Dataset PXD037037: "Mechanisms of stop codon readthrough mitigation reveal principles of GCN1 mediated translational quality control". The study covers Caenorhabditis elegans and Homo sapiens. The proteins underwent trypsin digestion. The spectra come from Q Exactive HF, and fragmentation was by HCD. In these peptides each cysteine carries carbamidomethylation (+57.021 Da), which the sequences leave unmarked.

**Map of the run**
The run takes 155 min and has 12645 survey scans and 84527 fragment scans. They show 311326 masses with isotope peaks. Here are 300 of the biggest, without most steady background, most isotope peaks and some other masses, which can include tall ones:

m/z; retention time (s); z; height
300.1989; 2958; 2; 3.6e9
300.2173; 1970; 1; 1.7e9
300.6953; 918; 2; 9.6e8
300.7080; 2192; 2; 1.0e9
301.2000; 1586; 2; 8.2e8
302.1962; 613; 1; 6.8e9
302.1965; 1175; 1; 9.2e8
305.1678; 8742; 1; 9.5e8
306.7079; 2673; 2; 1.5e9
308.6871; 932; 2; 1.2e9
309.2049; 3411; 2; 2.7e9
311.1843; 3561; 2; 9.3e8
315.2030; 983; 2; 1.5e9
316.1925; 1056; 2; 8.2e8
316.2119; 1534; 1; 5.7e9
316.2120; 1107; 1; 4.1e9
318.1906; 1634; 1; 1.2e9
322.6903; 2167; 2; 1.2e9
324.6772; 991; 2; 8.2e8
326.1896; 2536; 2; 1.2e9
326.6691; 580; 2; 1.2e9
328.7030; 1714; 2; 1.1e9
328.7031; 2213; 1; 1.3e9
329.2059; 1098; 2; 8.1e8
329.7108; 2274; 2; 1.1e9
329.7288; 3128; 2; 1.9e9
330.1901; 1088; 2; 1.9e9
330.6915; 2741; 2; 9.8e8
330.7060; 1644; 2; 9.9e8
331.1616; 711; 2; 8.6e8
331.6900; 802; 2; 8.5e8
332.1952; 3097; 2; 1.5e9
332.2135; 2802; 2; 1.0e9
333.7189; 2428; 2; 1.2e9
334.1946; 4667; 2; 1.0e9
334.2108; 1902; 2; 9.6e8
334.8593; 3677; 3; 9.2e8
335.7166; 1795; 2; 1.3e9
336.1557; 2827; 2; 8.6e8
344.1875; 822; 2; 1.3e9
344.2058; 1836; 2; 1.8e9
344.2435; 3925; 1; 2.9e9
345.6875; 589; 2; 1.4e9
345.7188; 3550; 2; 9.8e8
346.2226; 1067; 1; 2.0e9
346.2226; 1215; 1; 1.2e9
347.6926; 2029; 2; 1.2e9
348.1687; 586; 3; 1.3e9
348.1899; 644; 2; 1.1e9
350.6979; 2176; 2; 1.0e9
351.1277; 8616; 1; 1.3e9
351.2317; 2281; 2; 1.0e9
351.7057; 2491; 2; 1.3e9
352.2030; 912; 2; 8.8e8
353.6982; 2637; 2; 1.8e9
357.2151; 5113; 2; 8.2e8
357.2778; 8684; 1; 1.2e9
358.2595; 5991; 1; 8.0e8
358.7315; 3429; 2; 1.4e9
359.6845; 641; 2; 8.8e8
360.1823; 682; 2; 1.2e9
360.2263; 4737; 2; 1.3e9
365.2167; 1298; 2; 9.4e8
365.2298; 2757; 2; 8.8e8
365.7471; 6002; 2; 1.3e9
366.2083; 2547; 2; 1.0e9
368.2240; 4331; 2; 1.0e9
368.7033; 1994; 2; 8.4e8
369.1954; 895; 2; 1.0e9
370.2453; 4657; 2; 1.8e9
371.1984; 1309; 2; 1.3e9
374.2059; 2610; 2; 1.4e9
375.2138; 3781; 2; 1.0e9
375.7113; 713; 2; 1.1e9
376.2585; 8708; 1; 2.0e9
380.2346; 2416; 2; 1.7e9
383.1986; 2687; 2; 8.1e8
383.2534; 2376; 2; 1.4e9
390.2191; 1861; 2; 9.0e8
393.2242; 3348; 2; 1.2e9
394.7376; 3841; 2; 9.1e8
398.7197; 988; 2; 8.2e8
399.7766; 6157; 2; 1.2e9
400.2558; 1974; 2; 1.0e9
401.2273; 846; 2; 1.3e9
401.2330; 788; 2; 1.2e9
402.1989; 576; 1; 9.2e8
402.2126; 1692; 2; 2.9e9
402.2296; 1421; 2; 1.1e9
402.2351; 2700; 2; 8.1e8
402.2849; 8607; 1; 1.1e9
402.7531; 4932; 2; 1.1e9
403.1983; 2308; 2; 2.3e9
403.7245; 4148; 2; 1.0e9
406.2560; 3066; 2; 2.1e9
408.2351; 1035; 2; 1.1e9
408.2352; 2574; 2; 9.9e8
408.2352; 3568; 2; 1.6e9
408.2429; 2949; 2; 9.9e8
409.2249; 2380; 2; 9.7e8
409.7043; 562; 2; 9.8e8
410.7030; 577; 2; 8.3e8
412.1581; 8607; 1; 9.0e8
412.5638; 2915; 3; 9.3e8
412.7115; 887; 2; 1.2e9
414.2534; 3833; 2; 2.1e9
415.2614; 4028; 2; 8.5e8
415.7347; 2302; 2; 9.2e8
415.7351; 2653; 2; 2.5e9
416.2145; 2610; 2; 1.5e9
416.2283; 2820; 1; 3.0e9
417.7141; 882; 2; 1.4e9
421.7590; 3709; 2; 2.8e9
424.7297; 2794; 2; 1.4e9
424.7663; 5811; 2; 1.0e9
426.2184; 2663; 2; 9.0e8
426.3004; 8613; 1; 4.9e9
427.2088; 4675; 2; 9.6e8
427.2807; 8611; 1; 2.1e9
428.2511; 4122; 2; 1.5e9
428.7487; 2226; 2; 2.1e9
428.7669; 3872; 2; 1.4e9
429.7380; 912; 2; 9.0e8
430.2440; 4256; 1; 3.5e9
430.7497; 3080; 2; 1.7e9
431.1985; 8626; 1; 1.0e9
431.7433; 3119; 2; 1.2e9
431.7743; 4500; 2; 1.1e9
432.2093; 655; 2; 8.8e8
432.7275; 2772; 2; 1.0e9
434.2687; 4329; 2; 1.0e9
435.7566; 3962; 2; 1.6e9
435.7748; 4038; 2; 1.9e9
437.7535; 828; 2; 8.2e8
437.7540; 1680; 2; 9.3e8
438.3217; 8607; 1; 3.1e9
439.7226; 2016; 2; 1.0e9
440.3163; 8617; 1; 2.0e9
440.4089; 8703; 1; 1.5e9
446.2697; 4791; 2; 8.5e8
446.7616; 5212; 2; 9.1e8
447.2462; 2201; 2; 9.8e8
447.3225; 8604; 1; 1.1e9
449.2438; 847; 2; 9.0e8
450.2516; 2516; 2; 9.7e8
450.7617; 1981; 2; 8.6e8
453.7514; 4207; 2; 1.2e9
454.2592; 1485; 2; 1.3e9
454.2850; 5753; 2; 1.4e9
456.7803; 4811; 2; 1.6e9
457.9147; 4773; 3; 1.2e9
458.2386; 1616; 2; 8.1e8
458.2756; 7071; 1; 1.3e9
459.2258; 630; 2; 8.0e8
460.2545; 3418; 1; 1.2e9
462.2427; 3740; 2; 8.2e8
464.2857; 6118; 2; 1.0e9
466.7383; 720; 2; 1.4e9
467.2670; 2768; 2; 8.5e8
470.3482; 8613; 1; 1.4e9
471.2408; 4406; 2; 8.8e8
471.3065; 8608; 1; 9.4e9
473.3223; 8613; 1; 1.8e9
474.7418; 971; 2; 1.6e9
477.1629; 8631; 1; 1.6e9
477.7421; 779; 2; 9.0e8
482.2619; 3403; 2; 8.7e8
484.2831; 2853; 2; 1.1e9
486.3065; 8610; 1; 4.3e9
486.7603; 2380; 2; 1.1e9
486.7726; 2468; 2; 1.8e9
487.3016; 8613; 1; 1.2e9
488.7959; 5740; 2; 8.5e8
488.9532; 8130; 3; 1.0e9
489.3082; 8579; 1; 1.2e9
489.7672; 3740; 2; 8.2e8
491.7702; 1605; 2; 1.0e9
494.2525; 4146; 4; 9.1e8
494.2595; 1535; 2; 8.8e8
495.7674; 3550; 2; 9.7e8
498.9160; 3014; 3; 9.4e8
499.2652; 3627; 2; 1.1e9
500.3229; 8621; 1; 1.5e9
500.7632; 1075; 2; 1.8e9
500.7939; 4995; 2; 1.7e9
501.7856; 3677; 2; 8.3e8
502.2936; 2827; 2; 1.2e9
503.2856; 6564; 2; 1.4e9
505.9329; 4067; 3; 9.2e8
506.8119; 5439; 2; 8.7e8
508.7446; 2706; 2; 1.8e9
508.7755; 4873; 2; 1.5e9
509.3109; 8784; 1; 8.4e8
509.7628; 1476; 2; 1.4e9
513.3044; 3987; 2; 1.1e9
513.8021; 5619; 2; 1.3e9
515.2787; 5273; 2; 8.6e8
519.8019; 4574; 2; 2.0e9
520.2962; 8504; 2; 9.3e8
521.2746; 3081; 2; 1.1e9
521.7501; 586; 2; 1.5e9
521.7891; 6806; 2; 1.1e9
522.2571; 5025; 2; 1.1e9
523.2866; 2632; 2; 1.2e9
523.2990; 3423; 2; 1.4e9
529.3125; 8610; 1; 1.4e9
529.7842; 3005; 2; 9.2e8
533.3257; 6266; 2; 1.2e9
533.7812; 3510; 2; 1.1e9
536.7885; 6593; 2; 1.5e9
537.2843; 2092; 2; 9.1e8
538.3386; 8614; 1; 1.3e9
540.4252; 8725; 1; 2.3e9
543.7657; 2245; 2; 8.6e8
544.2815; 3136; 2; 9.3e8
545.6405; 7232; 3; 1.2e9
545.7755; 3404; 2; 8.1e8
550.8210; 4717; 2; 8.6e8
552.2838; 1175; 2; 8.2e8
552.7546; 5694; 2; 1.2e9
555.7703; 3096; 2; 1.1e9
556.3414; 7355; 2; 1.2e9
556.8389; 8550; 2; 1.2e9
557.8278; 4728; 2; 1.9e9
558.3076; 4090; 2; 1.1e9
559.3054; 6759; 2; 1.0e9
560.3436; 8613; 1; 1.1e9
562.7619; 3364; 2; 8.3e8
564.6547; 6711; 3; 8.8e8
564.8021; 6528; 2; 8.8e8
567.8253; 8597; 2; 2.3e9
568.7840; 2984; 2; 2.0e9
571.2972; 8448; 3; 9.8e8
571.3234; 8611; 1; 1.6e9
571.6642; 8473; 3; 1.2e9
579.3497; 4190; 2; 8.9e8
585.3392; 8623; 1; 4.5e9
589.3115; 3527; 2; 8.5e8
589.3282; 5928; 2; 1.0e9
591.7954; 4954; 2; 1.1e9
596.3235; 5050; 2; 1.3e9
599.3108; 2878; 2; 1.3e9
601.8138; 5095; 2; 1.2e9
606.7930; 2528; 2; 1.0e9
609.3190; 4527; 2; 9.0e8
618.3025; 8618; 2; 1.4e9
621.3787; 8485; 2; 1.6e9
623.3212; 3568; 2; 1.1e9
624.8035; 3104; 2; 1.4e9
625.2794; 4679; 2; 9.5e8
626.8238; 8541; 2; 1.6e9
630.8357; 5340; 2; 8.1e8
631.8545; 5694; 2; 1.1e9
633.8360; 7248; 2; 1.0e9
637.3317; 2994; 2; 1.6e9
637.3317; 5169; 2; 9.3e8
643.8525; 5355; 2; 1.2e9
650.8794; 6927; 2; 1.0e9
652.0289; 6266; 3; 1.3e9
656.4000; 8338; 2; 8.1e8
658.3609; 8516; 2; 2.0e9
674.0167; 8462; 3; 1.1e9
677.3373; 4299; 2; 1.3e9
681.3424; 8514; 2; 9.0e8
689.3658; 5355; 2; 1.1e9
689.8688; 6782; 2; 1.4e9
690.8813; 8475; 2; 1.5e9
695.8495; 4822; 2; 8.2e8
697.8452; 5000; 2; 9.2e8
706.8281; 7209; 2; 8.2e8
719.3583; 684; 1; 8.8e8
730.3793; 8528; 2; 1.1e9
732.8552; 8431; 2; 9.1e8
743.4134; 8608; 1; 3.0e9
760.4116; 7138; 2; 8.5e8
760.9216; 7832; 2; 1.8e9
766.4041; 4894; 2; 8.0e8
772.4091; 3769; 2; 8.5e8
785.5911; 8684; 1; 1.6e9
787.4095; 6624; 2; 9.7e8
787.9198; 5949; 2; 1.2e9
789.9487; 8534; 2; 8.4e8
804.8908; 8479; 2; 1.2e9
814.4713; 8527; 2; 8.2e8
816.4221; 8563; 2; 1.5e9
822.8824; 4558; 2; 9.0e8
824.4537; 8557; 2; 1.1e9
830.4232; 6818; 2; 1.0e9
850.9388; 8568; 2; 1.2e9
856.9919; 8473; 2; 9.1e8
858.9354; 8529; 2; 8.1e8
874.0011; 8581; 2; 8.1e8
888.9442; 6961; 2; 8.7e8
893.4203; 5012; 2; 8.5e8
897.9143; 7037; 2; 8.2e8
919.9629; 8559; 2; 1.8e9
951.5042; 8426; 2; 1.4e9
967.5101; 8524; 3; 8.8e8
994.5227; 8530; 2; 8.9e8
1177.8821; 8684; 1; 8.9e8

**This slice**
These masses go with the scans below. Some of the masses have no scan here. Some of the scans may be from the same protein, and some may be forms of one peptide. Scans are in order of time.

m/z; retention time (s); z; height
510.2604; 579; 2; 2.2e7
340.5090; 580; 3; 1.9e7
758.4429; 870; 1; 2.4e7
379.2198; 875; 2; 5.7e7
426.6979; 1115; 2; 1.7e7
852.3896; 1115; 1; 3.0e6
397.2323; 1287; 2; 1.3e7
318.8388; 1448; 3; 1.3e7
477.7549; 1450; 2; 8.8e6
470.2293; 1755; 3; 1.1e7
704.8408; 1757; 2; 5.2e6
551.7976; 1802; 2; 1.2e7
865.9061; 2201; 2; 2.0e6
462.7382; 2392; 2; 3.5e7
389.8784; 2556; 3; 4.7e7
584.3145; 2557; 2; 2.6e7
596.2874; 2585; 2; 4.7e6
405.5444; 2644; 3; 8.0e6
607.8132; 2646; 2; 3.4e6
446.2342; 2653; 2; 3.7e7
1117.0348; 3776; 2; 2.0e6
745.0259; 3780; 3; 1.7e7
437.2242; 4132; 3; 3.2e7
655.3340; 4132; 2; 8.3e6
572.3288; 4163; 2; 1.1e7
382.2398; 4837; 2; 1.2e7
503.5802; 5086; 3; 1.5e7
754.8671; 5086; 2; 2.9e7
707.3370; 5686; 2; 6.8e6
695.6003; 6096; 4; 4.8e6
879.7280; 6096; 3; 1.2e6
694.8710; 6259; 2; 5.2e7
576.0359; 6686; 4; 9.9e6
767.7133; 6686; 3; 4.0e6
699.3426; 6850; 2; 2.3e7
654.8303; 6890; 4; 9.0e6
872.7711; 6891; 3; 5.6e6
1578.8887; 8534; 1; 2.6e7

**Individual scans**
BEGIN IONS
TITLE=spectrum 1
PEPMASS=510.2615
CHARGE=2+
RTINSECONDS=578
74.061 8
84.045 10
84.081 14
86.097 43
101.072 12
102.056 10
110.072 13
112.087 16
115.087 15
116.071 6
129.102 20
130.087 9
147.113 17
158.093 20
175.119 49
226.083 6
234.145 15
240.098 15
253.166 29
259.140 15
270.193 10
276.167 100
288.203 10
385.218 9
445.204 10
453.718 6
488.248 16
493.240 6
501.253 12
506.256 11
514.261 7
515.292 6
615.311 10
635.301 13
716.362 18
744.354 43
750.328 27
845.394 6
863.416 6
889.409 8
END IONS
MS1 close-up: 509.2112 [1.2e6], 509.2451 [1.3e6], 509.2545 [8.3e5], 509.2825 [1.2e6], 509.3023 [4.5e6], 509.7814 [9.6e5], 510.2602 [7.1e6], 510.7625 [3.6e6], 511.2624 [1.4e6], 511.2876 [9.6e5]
Putative IDs:
1) LRDETETR (confident)
Protein: K Homology domain-containing protein (vgln-1, Q17832)
Annotated peaks: 276.167: y2 | 175.119: y1 | 744.354: b6 | 86.097: imm L/I | 253.166: b2-NH3 | 750.328: y6 | 158.093: y1-NH3 | 716.362: a6 | 112.087: imm R-NH3 | 488.248: y4-H2O | 259.140: y2-NH3 | 635.301: y5 | 501.253: precursor-H2O^2 | 506.256: y4 | 270.193: b2 | 84.045: imm E-H2O | 102.056: imm E | 615.311: b5 | 445.204: y7-NH3^2 | 385.218: b3 | 889.409: y7-NH3 | 74.061: imm T | 514.261: b4 | 453.718: y7^2 | 845.394: b7

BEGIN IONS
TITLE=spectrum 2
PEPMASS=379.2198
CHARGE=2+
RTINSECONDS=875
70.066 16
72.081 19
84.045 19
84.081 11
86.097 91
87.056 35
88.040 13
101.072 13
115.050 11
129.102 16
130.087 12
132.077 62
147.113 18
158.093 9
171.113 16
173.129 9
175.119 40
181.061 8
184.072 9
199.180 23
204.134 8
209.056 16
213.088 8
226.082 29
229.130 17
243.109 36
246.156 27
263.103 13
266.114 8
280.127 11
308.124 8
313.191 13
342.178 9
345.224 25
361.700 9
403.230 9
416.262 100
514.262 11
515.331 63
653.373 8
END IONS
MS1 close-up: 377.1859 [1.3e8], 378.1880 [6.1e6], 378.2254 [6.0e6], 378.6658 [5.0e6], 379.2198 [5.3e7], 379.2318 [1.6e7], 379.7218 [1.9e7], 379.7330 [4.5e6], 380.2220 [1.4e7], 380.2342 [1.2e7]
Putative IDs:
1) NQVAVAR (confident)
Protein: Putative phospholipase B-like 2 (F09B12.3, O62146)
Annotated peaks: 416.262: y4 | 515.331: y5 | 175.119: y1 | 243.109: b2 | 87.056: a1 | 226.082: b2-NH3 | 246.156: y2 | 345.224: y3 | 84.045: imm Q-NH3 | 72.081: imm V | 229.130: y2-NH3 | 171.113: internal-VA | 101.072: imm Q | 342.178: b3 | 158.093: y1-NH3

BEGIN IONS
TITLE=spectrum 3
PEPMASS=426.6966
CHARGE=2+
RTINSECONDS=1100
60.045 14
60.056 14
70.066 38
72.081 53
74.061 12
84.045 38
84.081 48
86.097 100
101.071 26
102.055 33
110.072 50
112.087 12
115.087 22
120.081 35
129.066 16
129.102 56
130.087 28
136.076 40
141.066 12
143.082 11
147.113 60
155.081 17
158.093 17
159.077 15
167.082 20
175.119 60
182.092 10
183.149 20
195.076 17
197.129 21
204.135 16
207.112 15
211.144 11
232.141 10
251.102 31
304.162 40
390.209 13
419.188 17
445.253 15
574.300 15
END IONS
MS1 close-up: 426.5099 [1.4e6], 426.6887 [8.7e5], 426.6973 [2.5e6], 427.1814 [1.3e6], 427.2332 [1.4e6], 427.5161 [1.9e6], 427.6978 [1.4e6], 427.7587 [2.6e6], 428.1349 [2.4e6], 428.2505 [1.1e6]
Putative IDs:
1) QASFDER (probable)
Protein: MRH domain-containing protein (CELE_F48E8.4, Q09396)
Annotated peaks: 175.119: y1 | 304.162: y2 | 84.045: imm E-H2O | 120.081: imm F | 102.055: imm E | 101.071: a1 | 158.093: y1-NH3 | 419.188: y3 | 60.045: imm S | 112.087: imm R-NH3 | 182.092: b2-H2O

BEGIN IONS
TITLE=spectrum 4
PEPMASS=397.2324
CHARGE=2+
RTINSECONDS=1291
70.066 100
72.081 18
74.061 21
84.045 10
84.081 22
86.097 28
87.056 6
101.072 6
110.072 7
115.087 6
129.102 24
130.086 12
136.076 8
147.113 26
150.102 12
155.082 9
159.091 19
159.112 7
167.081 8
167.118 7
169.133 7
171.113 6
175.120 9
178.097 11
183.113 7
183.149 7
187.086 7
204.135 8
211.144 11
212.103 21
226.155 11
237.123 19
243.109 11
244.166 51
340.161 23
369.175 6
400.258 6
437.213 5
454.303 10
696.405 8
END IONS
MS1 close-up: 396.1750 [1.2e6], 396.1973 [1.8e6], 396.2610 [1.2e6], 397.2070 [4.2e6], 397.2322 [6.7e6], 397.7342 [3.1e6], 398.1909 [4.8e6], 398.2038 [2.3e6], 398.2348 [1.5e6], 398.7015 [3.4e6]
Putative IDs:
1) PNQPLPK (confident)
Protein: Putative phospholipase B-like 2 (F09B12.3, O62146)
Annotated peaks: 70.066: imm P | 244.166: y2 | 86.097: imm L/I | 147.113: y1 | 129.102: y1-H2O | 340.161: b3 | 84.081: imm K-NH3 | 212.103: b2 | 130.086: y1-NH3 | 211.144: internal-PL | 243.109: internal-NQ | 226.155: y2-H2O | 84.045: imm Q-NH3 | 454.303: y4 | 696.405: y6 | 183.149: internal-PL-CO | 101.072: imm Q | 87.056: imm N | 437.213: b4

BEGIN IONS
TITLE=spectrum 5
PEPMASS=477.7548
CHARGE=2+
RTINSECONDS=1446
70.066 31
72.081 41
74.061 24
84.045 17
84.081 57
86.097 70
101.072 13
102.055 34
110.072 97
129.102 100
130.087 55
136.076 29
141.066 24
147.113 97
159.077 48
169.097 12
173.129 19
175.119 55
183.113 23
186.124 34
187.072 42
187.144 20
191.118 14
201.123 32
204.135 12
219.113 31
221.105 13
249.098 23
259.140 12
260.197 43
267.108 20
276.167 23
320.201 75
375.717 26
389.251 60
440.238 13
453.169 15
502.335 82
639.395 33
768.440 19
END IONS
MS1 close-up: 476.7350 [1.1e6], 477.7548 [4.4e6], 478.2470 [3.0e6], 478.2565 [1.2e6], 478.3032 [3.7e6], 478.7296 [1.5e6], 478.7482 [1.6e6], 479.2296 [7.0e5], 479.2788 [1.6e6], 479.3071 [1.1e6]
Putative IDs:
1) GEEHLITR (confident)
Protein: 26S proteasome non-ATPase regulatory subunit 3 (rpn-3, Q04908)
Annotated peaks: 110.072: imm H | 502.335: y4 | 320.201: y5^2 | 86.097: imm L/I | 389.251: y3 | 175.119: y1 | 159.077: a2 | 187.072: b2 | 102.055: imm E | 639.395: y5 | 375.717: y6-H2O^2 | 74.061: imm T | 276.167: y2 | 249.098: internal-EH-H2O | 267.108: internal-EH | 768.440: y6 | 84.045: imm E-H2O | 453.169: b4 | 440.238: y7-H2O^2 | 259.140: y2-NH3

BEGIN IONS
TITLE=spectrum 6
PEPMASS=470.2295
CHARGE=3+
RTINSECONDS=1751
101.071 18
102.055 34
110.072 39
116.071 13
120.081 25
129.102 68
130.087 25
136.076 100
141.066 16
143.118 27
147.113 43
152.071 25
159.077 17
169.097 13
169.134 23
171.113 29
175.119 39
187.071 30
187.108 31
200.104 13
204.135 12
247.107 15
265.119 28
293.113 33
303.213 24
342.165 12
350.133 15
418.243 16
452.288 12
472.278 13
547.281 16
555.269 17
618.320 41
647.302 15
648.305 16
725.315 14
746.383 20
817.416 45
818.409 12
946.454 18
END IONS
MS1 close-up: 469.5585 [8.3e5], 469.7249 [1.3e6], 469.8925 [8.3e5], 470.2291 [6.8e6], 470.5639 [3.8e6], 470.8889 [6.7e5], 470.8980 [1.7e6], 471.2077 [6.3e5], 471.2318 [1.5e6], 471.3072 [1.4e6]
Putative IDs:
1) LGEYEAQAEDRK (confident)
Protein: K Homology domain-containing protein (vgln-1, Q17832)
Annotated peaks: 136.076: imm Y | 129.102: y1-H2O | 817.416: y7 | 147.113: y1 | 618.320: y5 | 102.055: imm E | 293.113: internal-EY | 187.071: internal-GE | 171.113: b2 | 265.119: internal-EY-CO | 143.118: a2 | 130.087: y1-NH3 | 303.213: y2 | 746.383: y6 | 946.454: y8 | 101.071: imm Q | 159.077: internal-GE-CO | 555.269: y9^2 | 648.305: y11^2 | 547.281: y4 | 418.243: y3 | 350.133: internal-GEY | 200.104: internal-AQ

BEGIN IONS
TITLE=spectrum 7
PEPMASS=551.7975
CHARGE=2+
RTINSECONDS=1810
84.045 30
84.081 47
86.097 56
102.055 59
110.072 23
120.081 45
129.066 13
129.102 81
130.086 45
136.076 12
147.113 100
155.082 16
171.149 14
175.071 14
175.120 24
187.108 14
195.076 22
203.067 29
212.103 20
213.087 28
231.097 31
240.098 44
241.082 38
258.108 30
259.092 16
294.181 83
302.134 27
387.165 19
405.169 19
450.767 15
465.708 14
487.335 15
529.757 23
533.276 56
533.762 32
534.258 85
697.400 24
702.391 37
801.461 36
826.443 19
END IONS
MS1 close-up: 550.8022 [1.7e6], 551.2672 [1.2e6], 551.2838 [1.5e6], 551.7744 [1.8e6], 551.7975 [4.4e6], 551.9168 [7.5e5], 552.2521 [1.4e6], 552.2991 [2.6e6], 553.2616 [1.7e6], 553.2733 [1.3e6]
Putative IDs:
1) SDVVNIRGDK (probable)
Protein: K Homology domain-containing protein (vgln-1, Q17832)
Annotated peaks: 147.113: y1 | 129.102: y1-H2O | 86.097: imm L/I | 84.081: imm K-NH3 | 130.086: y1-NH3 | 702.391: y6 | 801.461: y7 | 203.067: b2 | 302.134: b3 | 450.767: y8^2 | 175.071: a2

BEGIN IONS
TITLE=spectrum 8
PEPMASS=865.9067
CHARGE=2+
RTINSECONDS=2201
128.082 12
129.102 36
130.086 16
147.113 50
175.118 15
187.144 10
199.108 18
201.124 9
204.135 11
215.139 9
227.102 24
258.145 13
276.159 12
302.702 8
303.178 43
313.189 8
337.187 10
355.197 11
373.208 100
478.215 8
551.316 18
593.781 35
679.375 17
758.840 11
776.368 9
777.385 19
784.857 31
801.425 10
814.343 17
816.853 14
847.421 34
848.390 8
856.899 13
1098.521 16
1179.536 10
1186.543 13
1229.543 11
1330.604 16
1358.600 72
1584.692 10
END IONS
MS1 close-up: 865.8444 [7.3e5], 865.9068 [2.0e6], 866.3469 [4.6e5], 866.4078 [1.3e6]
Putative IDs:
1) LTTNDGPRNEMEPEK (confident)
Protein: Coronin-7 (pod-1, K8F7Z0)
Annotated peaks: 373.208: y3 | 1358.600: b12 | 147.113: y1 | 129.102: y1-H2O | 593.781: y10^2 | 227.102: internal-EP | 199.108: internal-EP-CO | 130.086: y1-NH3 | 1330.604: a12 | 1098.521: b10 | 856.899: precursor-H2O^2 | 1186.543: y10 | 258.145: y2-H2O | 276.159: y2 | 355.197: y3-H2O | 758.840: y13^2 | 1229.543: b11 | 1584.692: b14 | 187.144: a2 | 215.139: b2

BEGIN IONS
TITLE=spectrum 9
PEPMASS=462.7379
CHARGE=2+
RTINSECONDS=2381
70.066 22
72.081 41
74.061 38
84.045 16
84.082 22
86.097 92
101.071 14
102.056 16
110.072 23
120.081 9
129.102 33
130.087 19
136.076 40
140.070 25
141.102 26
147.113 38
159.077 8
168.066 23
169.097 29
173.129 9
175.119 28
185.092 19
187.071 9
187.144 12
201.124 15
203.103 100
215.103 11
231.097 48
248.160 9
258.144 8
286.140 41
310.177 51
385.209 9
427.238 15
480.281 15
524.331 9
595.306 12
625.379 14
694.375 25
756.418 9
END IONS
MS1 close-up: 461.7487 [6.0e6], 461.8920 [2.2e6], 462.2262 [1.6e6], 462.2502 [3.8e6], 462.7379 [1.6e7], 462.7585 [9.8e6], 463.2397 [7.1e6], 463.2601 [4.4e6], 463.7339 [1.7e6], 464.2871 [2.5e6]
Putative IDs:
1) TEVDAVYK (confident)
Protein: K Homology domain-containing protein (vgln-1, Q17832)
Annotated peaks: 203.103: a2 | 310.177: y2 | 231.097: b2 | 72.081: imm V | 286.140: internal-VDA | 136.076: imm Y | 74.061: a1 | 147.113: y1 | 129.102: y1-H2O | 694.375: y6 | 84.082: imm K-NH3 | 130.087: y1-NH3 | 84.045: imm E-H2O | 102.056: imm E | 480.281: y4 | 595.306: y5 | 215.103: internal-VD | 385.209: internal-VDAV | 187.071: internal-DA | 159.077: internal-DA-CO

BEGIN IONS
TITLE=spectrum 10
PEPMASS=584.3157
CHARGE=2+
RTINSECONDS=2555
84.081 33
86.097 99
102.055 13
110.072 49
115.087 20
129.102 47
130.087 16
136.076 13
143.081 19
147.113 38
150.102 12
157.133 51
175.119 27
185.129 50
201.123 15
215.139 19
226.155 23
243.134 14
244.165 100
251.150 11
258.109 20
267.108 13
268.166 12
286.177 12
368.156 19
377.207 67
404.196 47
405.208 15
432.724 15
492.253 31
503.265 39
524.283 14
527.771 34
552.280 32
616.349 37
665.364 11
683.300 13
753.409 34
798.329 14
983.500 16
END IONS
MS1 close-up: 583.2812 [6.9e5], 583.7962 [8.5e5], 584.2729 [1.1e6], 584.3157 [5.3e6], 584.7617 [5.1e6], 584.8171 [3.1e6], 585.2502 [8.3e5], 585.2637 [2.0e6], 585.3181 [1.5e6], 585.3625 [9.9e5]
Putative IDs:
1) LATEHIVCPK (confident)
Protein: K Homology domain-containing protein (vgln-1, Q17832)
Annotated peaks: 244.165: y2 | 86.097: imm L/I | 377.207: y6^2 | 157.133: a2 | 185.129: b2 | 110.072: imm H | 404.196: y3 | 129.102: y1-H2O | 503.265: y4 | 147.113: y1 | 616.349: y5 | 753.409: y6 | 527.771: y9^2 | 84.081: imm K-NH3 | 552.280: b5 | 492.253: y8^2 | 226.155: y2-H2O | 368.156: internal-TEH | 983.500: y8 | 130.087: y1-NH3 | 432.724: y7-H2O^2 | 524.283: a5 | 102.055: imm E | 267.108: internal-EH | 286.177: b3 | 268.166: b3-H2O | 665.364: b6 | 251.150: internal-HI

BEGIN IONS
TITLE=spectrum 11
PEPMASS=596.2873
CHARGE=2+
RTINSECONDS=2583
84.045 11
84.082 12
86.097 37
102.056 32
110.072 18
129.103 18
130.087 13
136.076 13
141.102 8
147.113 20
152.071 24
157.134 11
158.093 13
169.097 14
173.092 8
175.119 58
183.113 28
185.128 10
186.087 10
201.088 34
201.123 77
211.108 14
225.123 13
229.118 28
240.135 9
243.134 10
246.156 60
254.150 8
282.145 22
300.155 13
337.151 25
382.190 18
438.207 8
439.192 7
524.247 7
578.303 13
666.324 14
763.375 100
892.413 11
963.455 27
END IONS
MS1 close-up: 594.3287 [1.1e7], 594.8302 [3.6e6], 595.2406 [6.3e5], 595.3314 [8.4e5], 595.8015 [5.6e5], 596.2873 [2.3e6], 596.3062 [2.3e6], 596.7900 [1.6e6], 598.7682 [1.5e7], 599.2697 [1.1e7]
Putative IDs:
1) EVAEPAAYDAR (confident)
Protein: Integral membrane protein (spe-46, Q9XW44)
Annotated peaks: 763.375: y7 | 201.123: a2 | 246.156: y2 | 175.119: y1 | 201.088: internal-AE | 102.056: a1 | 229.118: b2 | 963.455: y9 | 282.145: b3-H2O | 382.190: y7^2 | 666.324: y6 | 169.097: internal-PA | 211.108: b2-H2O | 300.155: b3 | 158.093: y1-NH3 | 136.076: imm Y | 84.045: imm E-H2O | 892.413: y8 | 240.135: internal-PAA | 173.092: internal-AE-CO | 141.102: internal-PA-CO | 524.247: y4

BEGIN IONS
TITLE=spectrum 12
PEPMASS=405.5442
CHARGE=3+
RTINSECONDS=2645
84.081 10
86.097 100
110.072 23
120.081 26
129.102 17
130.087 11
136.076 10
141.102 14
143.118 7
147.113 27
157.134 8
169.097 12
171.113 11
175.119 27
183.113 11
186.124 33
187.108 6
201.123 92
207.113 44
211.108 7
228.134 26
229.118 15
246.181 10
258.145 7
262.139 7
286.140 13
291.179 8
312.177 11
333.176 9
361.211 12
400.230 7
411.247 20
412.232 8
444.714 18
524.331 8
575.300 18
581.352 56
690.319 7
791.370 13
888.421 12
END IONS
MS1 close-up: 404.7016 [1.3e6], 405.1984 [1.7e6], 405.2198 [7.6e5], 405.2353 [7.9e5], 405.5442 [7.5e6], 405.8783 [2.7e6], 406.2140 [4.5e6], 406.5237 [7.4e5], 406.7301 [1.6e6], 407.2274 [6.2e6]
Putative IDs:
1) INVPTDYHQK (confident)
Protein: K Homology domain-containing protein (vgln-1, Q17832)
Annotated peaks: 86.097: imm L/I | 147.113: y1 | 228.134: b2 | 110.072: imm H | 575.300: y4 | 444.714: y7^2 | 129.102: y1-H2O | 791.370: y6 | 888.421: y7 | 130.087: y1-NH3 | 136.076: imm Y | 84.081: imm K-NH3 | 412.232: y3 | 211.108: b2-NH3 | 258.145: y2-NH3 | 690.319: y5

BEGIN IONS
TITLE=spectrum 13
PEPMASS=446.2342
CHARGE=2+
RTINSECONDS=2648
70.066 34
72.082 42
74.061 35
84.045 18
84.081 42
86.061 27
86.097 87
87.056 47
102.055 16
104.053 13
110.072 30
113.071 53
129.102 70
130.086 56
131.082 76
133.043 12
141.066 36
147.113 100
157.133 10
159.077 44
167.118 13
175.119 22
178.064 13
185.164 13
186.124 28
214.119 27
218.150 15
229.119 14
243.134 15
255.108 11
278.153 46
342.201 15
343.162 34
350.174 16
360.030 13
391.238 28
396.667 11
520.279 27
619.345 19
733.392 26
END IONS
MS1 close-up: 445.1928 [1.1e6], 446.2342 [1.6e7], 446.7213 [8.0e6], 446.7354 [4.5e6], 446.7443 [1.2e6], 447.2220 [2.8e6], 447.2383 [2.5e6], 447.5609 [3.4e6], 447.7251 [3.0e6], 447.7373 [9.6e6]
Putative IDs:
1) GTNVELMK (confident)
Protein: Putative phospholipase B-like 2 (F09B12.3, O62146)
Annotated peaks: 147.113: y1 | 86.097: imm L/I | 131.082: a2 | 129.102: y1-H2O | 130.086: y1-NH3 | 87.056: imm N | 278.153: y2 | 159.077: b2 | 84.081: imm K-NH3 | 72.082: imm V | 141.066: b2-H2O | 74.061: imm T | 343.162: internal-NVE | 186.124: internal-NV-CO | 391.238: y3 | 520.279: y4 | 214.119: internal-NV | 733.392: y6 | 619.345: y5 | 84.045: imm E-H2O | 102.055: imm E | 342.201: internal-VEL | 243.134: internal-EL | 229.119: internal-VE | 104.053: imm M | 255.108: b3-H2O

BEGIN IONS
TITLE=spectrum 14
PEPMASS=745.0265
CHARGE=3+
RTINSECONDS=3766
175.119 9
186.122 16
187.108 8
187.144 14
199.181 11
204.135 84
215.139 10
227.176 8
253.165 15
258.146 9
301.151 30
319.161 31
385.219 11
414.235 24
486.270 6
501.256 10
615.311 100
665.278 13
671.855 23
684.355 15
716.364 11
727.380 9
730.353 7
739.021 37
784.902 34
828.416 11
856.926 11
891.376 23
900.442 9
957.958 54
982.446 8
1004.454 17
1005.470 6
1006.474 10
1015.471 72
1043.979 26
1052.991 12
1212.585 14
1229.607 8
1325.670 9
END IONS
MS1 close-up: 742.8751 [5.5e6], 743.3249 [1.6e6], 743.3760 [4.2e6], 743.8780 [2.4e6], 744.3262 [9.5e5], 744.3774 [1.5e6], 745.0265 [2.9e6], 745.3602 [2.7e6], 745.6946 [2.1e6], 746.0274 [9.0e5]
Putative IDs:
1) LRDETETRIDLPESGSDDGK (confident)
Protein: K Homology domain-containing protein (vgln-1, Q17832)
Annotated peaks: 615.311: b5 | 204.135: y2 | 1015.471: b18^2 | 957.958: b17^2 | 739.021: precursor-H2O^3 | 784.902: b13^2 | 319.161: y3 | 301.151: y3-H2O | 1043.979: b19^2 | 891.376: y9 | 671.855: b11^2 | 1004.454: y10 | 186.122: y2-H2O | 253.165: b2-NH3 | 1212.585: b10-NH3 | 665.278: y7 | 828.416: b14^2 | 385.219: b3 | 856.926: b15^2 | 1006.474: b18-H2O^2 | 501.256: b8^2 | 900.442: b16^2 | 1325.670: b11-NH3 | 187.108: y2-NH3 | 982.446: y18^2 | 1229.607: b10 | 486.270: internal-TRID

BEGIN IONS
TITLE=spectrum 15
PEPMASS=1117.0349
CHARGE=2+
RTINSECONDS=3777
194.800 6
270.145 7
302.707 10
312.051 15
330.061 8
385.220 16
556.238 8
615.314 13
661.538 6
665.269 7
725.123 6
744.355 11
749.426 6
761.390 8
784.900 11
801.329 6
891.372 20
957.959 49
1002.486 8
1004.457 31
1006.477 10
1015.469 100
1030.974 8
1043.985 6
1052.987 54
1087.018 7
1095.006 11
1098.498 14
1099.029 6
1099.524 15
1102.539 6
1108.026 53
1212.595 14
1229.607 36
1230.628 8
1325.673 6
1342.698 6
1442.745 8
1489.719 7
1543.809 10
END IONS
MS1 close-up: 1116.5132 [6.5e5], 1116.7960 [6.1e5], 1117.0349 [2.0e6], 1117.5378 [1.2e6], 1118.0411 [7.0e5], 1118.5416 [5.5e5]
The same neutral mass as scan 14, at another charge and at about the same time. Shared peaks include scan 14's b10, b13^2, b17^2, b18^2, b19^2, y7, y9 and y10.
Putative IDs:
1) LRDETETRIDLPESGSDDGK (probable)
Protein: K Homology domain-containing protein (vgln-1, Q17832)
Annotated peaks: 1015.469: b18^2 | 1108.026: precursor-H2O^2 | 957.959: b17^2 | 1229.607: b10 | 1004.457: y10 | 891.372: y9 | 385.220: b3 | 1212.595: b10-NH3 | 615.314: b5 | 744.355: b6 | 784.900: b13^2 | 665.269: y7 | 1489.719: y14 | 1342.698: b11 | 1043.985: b19^2 | 1325.673: b11-NH3

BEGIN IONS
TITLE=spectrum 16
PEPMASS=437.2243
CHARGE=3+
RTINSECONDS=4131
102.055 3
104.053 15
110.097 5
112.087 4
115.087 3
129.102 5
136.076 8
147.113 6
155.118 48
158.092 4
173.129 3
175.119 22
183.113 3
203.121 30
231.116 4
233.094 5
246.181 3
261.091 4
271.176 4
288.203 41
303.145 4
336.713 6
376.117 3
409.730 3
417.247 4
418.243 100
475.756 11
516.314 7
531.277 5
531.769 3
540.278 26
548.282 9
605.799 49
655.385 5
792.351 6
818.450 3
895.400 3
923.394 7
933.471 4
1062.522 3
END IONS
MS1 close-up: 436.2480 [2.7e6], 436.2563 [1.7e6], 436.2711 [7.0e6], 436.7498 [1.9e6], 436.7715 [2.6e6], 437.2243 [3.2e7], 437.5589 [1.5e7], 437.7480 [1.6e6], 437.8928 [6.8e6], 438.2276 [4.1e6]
Putative IDs:
1) VMEDYRVEIR (confident)
Protein: K Homology domain-containing protein (vgln-1, Q17832)
Annotated peaks: 418.243: y6^2 | 605.799: y9^2 | 288.203: y2 | 203.121: a2 | 540.278: y8^2 | 175.119: y1 | 104.053: imm M | 475.756: y7^2 | 548.282: internal-YRVE | 136.076: imm Y | 516.314: y4 | 336.713: y5^2 | 531.277: y8-H2O^2 | 233.094: internal-ME-CO | 655.385: y5-NH3 | 112.087: imm R-NH3 | 417.247: y3 | 933.471: y7-NH3 | 158.092: y1-NH3 | 231.116: b2 | 271.176: y2-NH3 | 261.091: internal-ME | 102.055: imm E | 818.450: y6-NH3 | 409.730: y6-NH3^2 | 531.769: y8-NH3^2 | 1062.522: y8-NH3 | 376.117: internal-MED

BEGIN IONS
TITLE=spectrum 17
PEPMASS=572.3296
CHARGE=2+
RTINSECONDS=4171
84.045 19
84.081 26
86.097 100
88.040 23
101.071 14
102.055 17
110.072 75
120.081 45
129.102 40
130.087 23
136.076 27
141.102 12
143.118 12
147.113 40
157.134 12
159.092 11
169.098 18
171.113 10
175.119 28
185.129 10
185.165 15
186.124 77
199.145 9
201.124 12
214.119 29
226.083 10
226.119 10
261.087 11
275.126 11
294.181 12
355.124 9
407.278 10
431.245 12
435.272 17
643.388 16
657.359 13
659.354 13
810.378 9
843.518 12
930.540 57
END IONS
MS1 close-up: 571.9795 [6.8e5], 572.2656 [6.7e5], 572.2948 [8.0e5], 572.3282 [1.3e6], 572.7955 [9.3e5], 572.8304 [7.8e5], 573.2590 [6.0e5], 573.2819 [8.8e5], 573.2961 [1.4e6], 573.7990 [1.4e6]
Putative IDs:
1) NVSSIQVAVAR (probable)
Protein: K Homology domain-containing protein (vgln-1, Q17832)
Annotated peaks: 86.097: imm L/I | 186.124: a2 | 930.540: y9 | 214.119: b2 | 175.119: y1 | 84.045: imm Q-NH3 | 643.388: y6 | 101.071: imm Q

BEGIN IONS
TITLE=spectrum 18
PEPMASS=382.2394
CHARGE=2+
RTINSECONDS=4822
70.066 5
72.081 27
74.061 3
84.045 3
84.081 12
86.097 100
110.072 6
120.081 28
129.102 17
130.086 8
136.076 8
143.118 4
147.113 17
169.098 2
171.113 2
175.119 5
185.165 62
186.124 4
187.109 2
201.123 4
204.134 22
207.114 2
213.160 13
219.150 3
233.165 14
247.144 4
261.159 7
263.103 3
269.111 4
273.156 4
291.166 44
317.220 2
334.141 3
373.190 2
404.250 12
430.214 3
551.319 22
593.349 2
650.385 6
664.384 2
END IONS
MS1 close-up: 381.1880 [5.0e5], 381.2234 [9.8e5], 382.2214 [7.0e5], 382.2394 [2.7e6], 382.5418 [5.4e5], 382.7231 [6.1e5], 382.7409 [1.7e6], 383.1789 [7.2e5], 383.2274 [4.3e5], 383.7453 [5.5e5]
Putative IDs:
1) LVFLSGK (confident)
Protein: Coronin-7 (pod-1, K8F7Z0)
Annotated peaks: 86.097: imm L/I | 185.165: a2 | 291.166: y3 | 120.081: imm F | 72.081: imm V | 204.134: y2 | 551.319: y5 | 129.102: y1-H2O | 147.113: y1 | 233.165: internal-FL-CO | 213.160: b2 | 84.081: imm K-NH3 | 404.250: y4 | 130.086: y1-NH3 | 261.159: internal-FL | 650.385: y6 | 186.124: y2-H2O | 201.123: internal-LS | 247.144: internal-VF | 273.156: y3-H2O | 219.150: internal-VF-CO | 187.109: y2-NH3

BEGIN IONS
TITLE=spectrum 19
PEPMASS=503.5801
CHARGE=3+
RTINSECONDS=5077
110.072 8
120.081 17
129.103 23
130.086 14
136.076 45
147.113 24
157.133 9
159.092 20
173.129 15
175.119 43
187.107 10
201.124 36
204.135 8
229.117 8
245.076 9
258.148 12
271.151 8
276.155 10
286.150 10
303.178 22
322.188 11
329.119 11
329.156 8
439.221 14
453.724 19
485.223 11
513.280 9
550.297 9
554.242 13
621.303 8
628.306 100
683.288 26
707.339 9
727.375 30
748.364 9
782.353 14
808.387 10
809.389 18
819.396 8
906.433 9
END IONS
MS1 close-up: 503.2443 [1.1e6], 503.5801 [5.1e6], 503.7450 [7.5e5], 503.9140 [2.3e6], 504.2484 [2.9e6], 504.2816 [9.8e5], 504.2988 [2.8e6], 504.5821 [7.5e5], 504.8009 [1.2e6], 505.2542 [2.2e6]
Putative IDs:
1) NRIEDVVEDYEK (confident)
Protein: K Homology domain-containing protein (vgln-1, Q17832)
Annotated peaks: 628.306: b5 | 136.076: imm Y | 201.124: internal-VE-CO | 727.375: b6 | 683.288: y5 | 147.113: y1 | 129.103: y1-H2O | 130.086: y1-NH3 | 439.221: y3 | 782.353: y6 | 554.242: y4 | 258.148: y2-H2O | 276.155: y2 | 245.076: internal-ED | 513.280: b4 | 229.117: internal-VE | 271.151: b2

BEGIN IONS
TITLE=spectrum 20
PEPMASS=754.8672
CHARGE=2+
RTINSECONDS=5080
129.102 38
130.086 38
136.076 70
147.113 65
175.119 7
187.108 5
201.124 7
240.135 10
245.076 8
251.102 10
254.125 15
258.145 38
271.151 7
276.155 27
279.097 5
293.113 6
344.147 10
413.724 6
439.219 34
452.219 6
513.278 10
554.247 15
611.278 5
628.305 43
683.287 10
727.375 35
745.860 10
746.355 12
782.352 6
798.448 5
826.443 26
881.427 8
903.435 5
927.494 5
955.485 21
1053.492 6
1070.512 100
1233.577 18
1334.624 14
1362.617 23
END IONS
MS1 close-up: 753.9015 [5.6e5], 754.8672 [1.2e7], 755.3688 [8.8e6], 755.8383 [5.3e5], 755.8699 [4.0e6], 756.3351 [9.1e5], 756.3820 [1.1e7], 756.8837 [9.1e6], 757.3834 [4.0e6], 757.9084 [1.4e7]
Same neutral mass as scan 19, in a different charge state and at about the same time. Recurring here: that scan's b5, b6, y1, y2, y3, y4, y5 and y6.
Putative IDs:
1) NRIEDVVEDYEK (confident)
Protein: K Homology domain-containing protein (vgln-1, Q17832)
Annotated peaks: 1070.512: b9 | 136.076: imm Y | 147.113: y1 | 628.305: b5 | 129.102: y1-H2O | 258.145: y2-H2O | 130.086: y1-NH3 | 727.375: b6 | 439.219: y3 | 276.155: y2 | 826.443: b7 | 1362.617: b11 | 955.485: b8 | 1233.577: b10 | 554.247: y4 | 254.125: b2-NH3 | 1334.624: a11 | 746.355: precursor-NH3^2 | 745.860: precursor-H2O^2 | 513.278: b4 | 683.287: y5 | 251.102: internal-DY-CO | 344.147: internal-EDV | 245.076: internal-ED | 881.427: y7 | 271.151: b2 | 1053.492: b9-NH3 | 293.113: internal-YE | 782.352: y6 | 413.724: b7^2 | 279.097: internal-DY | 927.494: a8 | 798.448: a7 | 611.278: b5-NH3

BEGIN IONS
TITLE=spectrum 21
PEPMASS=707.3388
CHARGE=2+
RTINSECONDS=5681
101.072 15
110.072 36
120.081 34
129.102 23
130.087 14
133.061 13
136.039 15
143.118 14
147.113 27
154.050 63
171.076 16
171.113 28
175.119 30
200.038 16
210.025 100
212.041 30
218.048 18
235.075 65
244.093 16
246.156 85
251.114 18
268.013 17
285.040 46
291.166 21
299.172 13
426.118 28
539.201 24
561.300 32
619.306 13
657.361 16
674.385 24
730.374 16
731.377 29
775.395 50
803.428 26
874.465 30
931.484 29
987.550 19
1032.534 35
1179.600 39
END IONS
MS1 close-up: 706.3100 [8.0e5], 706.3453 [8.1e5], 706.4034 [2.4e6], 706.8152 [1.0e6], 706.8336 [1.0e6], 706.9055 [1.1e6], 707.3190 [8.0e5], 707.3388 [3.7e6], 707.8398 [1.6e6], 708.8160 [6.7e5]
Putative IDs:
1) SM[Oxidation]FTQEISLDAR (confident)
Protein: K Homology domain-containing protein (vgln-1, Q17832)
Annotated peaks: 246.156: y2 | 235.075: b2 | 1179.600: y10 | 1032.534: y9 | 120.081: imm F | 561.300: y5 | 175.119: y1 | 931.484: y8 | 803.428: y7 | 674.385: y6 | 657.361: y6-NH3 | 171.076: b2-CH4SO | 101.072: imm Q

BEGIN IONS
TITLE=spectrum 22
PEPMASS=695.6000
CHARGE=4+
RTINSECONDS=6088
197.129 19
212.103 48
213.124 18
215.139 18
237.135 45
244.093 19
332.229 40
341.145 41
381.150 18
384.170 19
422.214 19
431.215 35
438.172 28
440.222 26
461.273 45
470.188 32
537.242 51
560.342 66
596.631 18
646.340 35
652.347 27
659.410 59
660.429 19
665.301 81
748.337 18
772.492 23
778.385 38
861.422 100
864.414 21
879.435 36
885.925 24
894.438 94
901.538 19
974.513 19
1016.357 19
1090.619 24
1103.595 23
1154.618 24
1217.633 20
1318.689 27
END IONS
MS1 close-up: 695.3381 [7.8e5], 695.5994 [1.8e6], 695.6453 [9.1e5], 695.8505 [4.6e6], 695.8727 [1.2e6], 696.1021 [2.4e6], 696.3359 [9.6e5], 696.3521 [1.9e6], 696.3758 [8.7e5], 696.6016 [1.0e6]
Putative IDs:
1) DQHGVQITIPNEETNSDEIVVEGKK (confident)
Protein: K Homology domain-containing protein (vgln-1, Q17832)
Annotated peaks: 861.422: b8-H2O | 894.438: y16^2 | 665.301: b6 | 560.342: y5 | 659.410: y6 | 537.242: b5 | 212.103: internal-PN | 461.273: y4 | 341.145: internal-PNE | 332.229: y3 | 778.385: b7 | 879.435: b8 | 431.215: b8-H2O^2 | 470.188: internal-PNEE | 438.172: b4 | 1318.689: y12 | 440.222: b8^2 | 885.925: y16-NH3^2 | 1103.595: y10 | 772.492: y7 | 1217.633: y11 | 974.513: b9-H2O | 244.093: b2 | 901.538: y8 | 422.214: internal-QHGV | 197.129: internal-IT-H2O | 215.139: internal-IT | 381.150: b3 | 596.631: y16^3

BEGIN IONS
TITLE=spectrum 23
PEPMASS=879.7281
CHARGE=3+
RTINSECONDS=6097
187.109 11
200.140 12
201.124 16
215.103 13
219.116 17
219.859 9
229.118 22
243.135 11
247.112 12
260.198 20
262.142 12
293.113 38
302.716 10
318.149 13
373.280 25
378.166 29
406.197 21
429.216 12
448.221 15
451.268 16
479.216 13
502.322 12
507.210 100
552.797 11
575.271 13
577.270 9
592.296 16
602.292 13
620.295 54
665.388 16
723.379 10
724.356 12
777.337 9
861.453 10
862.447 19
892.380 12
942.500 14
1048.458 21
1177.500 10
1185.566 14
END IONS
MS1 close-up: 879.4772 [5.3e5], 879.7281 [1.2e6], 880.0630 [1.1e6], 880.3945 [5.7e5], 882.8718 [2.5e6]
Putative IDs:
1) IDVDTRLEQDQM[Oxidation]EGVDEAEWDK (probable)
Protein: Coronin-7 (pod-1, K8F7Z0)
Annotated peaks: 229.118: b2 | 1048.458: y9 | 201.124: a2 | 448.221: y3 | 1185.566: b10 | 942.500: b8 | 892.380: y7 | 262.142: y2 | 1177.500: y10 | 777.337: y6 | 577.270: y4

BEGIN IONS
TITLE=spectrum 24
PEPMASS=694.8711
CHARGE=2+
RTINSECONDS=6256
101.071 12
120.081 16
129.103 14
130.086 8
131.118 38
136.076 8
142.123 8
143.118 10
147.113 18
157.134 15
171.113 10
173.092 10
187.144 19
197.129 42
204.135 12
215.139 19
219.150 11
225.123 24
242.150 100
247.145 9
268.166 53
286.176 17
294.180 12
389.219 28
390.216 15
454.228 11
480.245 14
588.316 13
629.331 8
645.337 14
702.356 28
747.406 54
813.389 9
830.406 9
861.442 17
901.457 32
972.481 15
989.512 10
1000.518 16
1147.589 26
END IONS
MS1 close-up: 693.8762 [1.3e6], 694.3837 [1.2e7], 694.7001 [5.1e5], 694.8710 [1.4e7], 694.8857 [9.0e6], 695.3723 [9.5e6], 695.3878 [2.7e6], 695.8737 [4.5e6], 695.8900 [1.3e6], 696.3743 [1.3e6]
Putative IDs:
1) LQFVAQGGPTWGK (confident)
Protein: Putative phospholipase B-like 2 (F09B12.3, O62146)
Annotated peaks: 242.150: b2 | 901.457: y9 | 389.219: b3 | 702.356: y7 | 1147.589: y11 | 225.123: b2-NH3 | 147.113: y1 | 1000.518: y10 | 120.081: imm F | 390.216: y3 | 645.337: y6 | 129.103: y1-H2O | 588.316: y5 | 204.135: y2 | 101.071: imm Q | 219.150: internal-FV-CO | 143.118: internal-VA-CO | 171.113: internal-VA | 830.406: y8 | 813.389: y8-NH3 | 247.145: internal-FV | 629.331: y12-H2O^2 | 130.086: y1-NH3
Apparently also in the isolation window: ITAIQNPGLGEFK/2 at m/z 694.38, with 215.139: b2 | 286.176: b3 | 294.180: y2 | 480.245: y4 | 747.406: y7 | 861.442: y8 | 989.512: y9

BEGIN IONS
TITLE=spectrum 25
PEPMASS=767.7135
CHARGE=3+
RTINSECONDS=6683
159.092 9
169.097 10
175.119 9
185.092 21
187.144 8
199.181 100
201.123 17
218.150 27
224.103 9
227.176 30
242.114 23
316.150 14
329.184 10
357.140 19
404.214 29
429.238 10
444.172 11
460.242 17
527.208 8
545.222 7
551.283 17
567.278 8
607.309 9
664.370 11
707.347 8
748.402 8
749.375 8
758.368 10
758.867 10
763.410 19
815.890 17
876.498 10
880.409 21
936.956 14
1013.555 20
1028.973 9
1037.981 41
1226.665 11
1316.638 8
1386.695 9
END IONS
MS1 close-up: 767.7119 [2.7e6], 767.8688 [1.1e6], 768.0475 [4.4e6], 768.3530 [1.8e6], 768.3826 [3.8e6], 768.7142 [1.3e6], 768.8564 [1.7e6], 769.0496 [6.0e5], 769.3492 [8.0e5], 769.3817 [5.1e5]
Putative IDs:
1) LISDIEDECGGVHIRFPSEK (confident)
Protein: K Homology domain-containing protein (vgln-1, Q17832)
Annotated peaks: 199.181: a2 | 1037.981: y18^2 | 227.176: b2 | 880.409: y15^2 | 185.092: internal-PS | 1013.555: y8 | 763.410: y6 | 460.242: y4 | 815.890: y14^2 | 201.123: internal-IS | 316.150: internal-ISD | 936.956: y16^2 | 1226.665: y11 | 758.867: y13^2 M+1 | 758.368: y13^2 | 429.238: b4 | 876.498: y7 | 607.309: y5 | 1386.695: y12 | 1028.973: y18-H2O^2 | 749.375: y13-H2O^2

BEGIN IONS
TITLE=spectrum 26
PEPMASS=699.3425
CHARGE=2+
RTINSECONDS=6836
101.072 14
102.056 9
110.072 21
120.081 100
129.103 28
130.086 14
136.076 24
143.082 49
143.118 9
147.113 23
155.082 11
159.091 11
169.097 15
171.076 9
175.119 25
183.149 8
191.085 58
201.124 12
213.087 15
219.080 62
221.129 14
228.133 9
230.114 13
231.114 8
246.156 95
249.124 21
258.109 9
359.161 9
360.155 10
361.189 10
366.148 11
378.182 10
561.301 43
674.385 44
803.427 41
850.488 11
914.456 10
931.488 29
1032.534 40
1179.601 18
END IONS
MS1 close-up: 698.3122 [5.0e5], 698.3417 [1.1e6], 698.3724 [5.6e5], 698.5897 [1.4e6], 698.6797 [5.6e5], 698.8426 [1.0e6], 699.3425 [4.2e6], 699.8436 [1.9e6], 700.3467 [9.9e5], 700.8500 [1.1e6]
Compared with scan 21, this peptide measures about 15.99 Da lighter. Recurring here: scan 21's y1, y2, y5, y6, y7, y8, y9 and y10. Shifted by that mass: scan 21's b2 to 219.080.
Putative IDs:
1) SMFTQEISLDAR (confident)
Protein: K Homology domain-containing protein (vgln-1, Q17832)
Annotated peaks: 120.081: imm F | 246.156: y2 | 219.080: b2 | 191.085: a2 | 674.385: y6 | 561.301: y5 | 803.427: y7 | 1032.534: y9 | 931.488: y8 | 175.119: y1 | 249.124: internal-FT | 1179.601: y10 | 221.129: internal-FT-CO | 101.072: imm Q | 230.114: internal-TQ | 201.124: internal-IS | 366.148: b3 | 914.456: y8-NH3 | 258.109: internal-QE | 102.056: imm E | 231.114: internal-FT-H2O

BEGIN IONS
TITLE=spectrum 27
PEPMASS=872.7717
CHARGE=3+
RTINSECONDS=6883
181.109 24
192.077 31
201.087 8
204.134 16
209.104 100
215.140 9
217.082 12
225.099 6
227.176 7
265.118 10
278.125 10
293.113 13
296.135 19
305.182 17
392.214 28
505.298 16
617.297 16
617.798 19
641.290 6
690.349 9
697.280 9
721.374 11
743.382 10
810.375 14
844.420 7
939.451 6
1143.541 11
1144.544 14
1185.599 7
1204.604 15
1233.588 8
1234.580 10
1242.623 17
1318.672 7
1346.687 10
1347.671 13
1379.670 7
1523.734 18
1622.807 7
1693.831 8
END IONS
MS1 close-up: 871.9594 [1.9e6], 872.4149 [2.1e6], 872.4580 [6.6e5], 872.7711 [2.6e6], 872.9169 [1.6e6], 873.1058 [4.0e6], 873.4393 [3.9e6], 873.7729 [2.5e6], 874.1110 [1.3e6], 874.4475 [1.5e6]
Putative IDs:
1) AHSTADNILAVGSHGSTYITDISTGK (confident)
Protein: Coronin-7 (pod-1, K8F7Z0)
Annotated peaks: 209.104: b2 | 392.214: y4 | 181.109: a2 | 296.135: b3 | 1523.734: y15 | 305.182: y3 | 1242.623: y12 | 204.134: y2 | 505.298: y5 | 1204.604: y24^2 | 810.375: b8 | 217.082: internal-TD | 721.374: y7 | 278.125: b3-H2O | 265.118: internal-TY | 215.140: internal-IT | 690.349: y13^2 | 1693.831: y17 | 1379.670: y13 | 1622.807: y16 | 227.176: internal-IL | 1185.599: y11 | 225.099: internal-HS

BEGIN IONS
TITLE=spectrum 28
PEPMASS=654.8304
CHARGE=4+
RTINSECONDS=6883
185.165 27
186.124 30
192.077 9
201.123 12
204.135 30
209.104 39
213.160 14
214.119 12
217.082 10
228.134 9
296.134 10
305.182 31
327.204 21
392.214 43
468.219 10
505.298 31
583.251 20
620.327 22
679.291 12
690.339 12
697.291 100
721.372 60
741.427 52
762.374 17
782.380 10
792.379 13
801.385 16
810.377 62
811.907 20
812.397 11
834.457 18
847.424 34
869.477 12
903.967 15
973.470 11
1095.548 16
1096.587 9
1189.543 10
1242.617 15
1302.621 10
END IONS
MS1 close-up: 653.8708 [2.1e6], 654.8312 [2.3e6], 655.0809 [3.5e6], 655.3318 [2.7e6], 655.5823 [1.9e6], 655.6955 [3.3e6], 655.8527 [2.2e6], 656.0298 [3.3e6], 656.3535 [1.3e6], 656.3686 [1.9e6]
The same neutral mass as scan 27, in a different charge state and at about the same time. Recurring here: scan 27's b8, y2, y3, y4, y5, y7, y12 and y13^2.
Putative IDs:
1) AHSTADNILAVGSHGSTYITDISTGK (confident)
Protein: Coronin-7 (pod-1, K8F7Z0)
Annotated peaks: 697.291: b7 | 810.377: b8 | 721.372: y7 | 392.214: y4 | 209.104: b2 | 847.424: y17^2 | 505.298: y5 | 305.182: y3 | 204.135: y2 | 186.124: y2-H2O | 620.327: y6 | 583.251: b6 | 811.907: y16^2 | 834.457: y8 | 762.374: y15^2 | 801.385: b17-H2O^2 | 903.967: y18^2 | 1242.617: y12 | 201.123: internal-IS | 690.339: y13^2 | 468.219: b5 | 296.134: b3 | 782.380: a8 | 217.082: internal-TD | 228.134: internal-NI

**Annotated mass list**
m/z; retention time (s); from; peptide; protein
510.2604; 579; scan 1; LRDETETR; vgln-1
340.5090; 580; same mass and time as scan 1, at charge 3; LRDETETR; vgln-1
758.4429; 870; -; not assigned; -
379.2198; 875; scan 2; NQVAVAR; F09B12.3
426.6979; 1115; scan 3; QASFDER; MRH domain-containing protein (Q09396)
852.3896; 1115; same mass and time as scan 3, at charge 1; QASFDER; MRH domain-containing protein (Q09396)
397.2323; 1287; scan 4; PNQPLPK; F09B12.3
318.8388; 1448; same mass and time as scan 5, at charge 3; GEEHLITR; rpn-3
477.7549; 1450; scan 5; GEEHLITR; rpn-3
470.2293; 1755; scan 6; LGEYEAQAEDRK; vgln-1
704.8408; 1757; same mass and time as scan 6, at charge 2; LGEYEAQAEDRK; vgln-1
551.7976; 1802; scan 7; SDVVNIRGDK; vgln-1
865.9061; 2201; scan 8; LTTNDGPRNEMEPEK; pod-1
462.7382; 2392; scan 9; TEVDAVYK; vgln-1
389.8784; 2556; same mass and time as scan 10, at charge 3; LATEHIVCPK; vgln-1
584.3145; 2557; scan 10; LATEHIVCPK; vgln-1
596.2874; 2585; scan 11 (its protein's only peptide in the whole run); EVAEPAAYDAR; spe-46 (rests on one peptide)
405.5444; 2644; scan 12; INVPTDYHQK; vgln-1
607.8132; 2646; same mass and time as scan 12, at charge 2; INVPTDYHQK; vgln-1
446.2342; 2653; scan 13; GTNVELMK; F09B12.3
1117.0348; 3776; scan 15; LRDETETRIDLPESGSDDGK; vgln-1
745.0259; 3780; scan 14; LRDETETRIDLPESGSDDGK; vgln-1
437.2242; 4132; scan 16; VMEDYRVEIR; vgln-1
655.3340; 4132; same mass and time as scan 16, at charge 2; VMEDYRVEIR; vgln-1
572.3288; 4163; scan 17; NVSSIQVAVAR; vgln-1
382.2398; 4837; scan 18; LVFLSGK; pod-1
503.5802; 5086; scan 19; NRIEDVVEDYEK; vgln-1
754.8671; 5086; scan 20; NRIEDVVEDYEK; vgln-1
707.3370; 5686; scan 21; SM[Oxidation]FTQEISLDAR; vgln-1
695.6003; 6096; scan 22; DQHGVQITIPNEETNSDEIVVEGKK; vgln-1
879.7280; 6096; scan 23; IDVDTRLEQDQM[Oxidation]EGVDEAEWDK; pod-1
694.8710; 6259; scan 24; LQFVAQGGPTWGK; F09B12.3
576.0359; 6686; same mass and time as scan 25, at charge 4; LISDIEDECGGVHIRFPSEK; vgln-1
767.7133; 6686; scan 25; LISDIEDECGGVHIRFPSEK; vgln-1
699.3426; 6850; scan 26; SMFTQEISLDAR; vgln-1
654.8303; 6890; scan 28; AHSTADNILAVGSHGSTYITDISTGK; pod-1
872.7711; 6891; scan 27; AHSTADNILAVGSHGSTYITDISTGK; pod-1
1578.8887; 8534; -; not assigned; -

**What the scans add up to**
- Scans 1, 6, 7, 9, 10, 12, 14, 15, 16, 17, 19, 20, 21, 22, 25 and 26: 13 peptides of K Homology domain-containing protein (vgln-1, Q17832). These scans cover residues 207-216, 278-288, 446-470, 534-551, 590-609, 658-677, 844-855, 992-1003, 1011-1020, 1076-1087 and 1103-1112 of its 1220 residues.
- Scans 2, 4, 13 and 24: 4 peptides of Putative phospholipase B-like 2 (F09B12.3, O62146). These scans cover residues 79-85, 376-382, 522-529 and 531-543 of its 582 residues.
- Scans 8, 18, 23, 27 and 28: 4 peptides of Coronin-7 (pod-1, K8F7Z0). These scans cover residues 180-205, 320-326, 702-716 and 1080-1101 of its 1101 residues.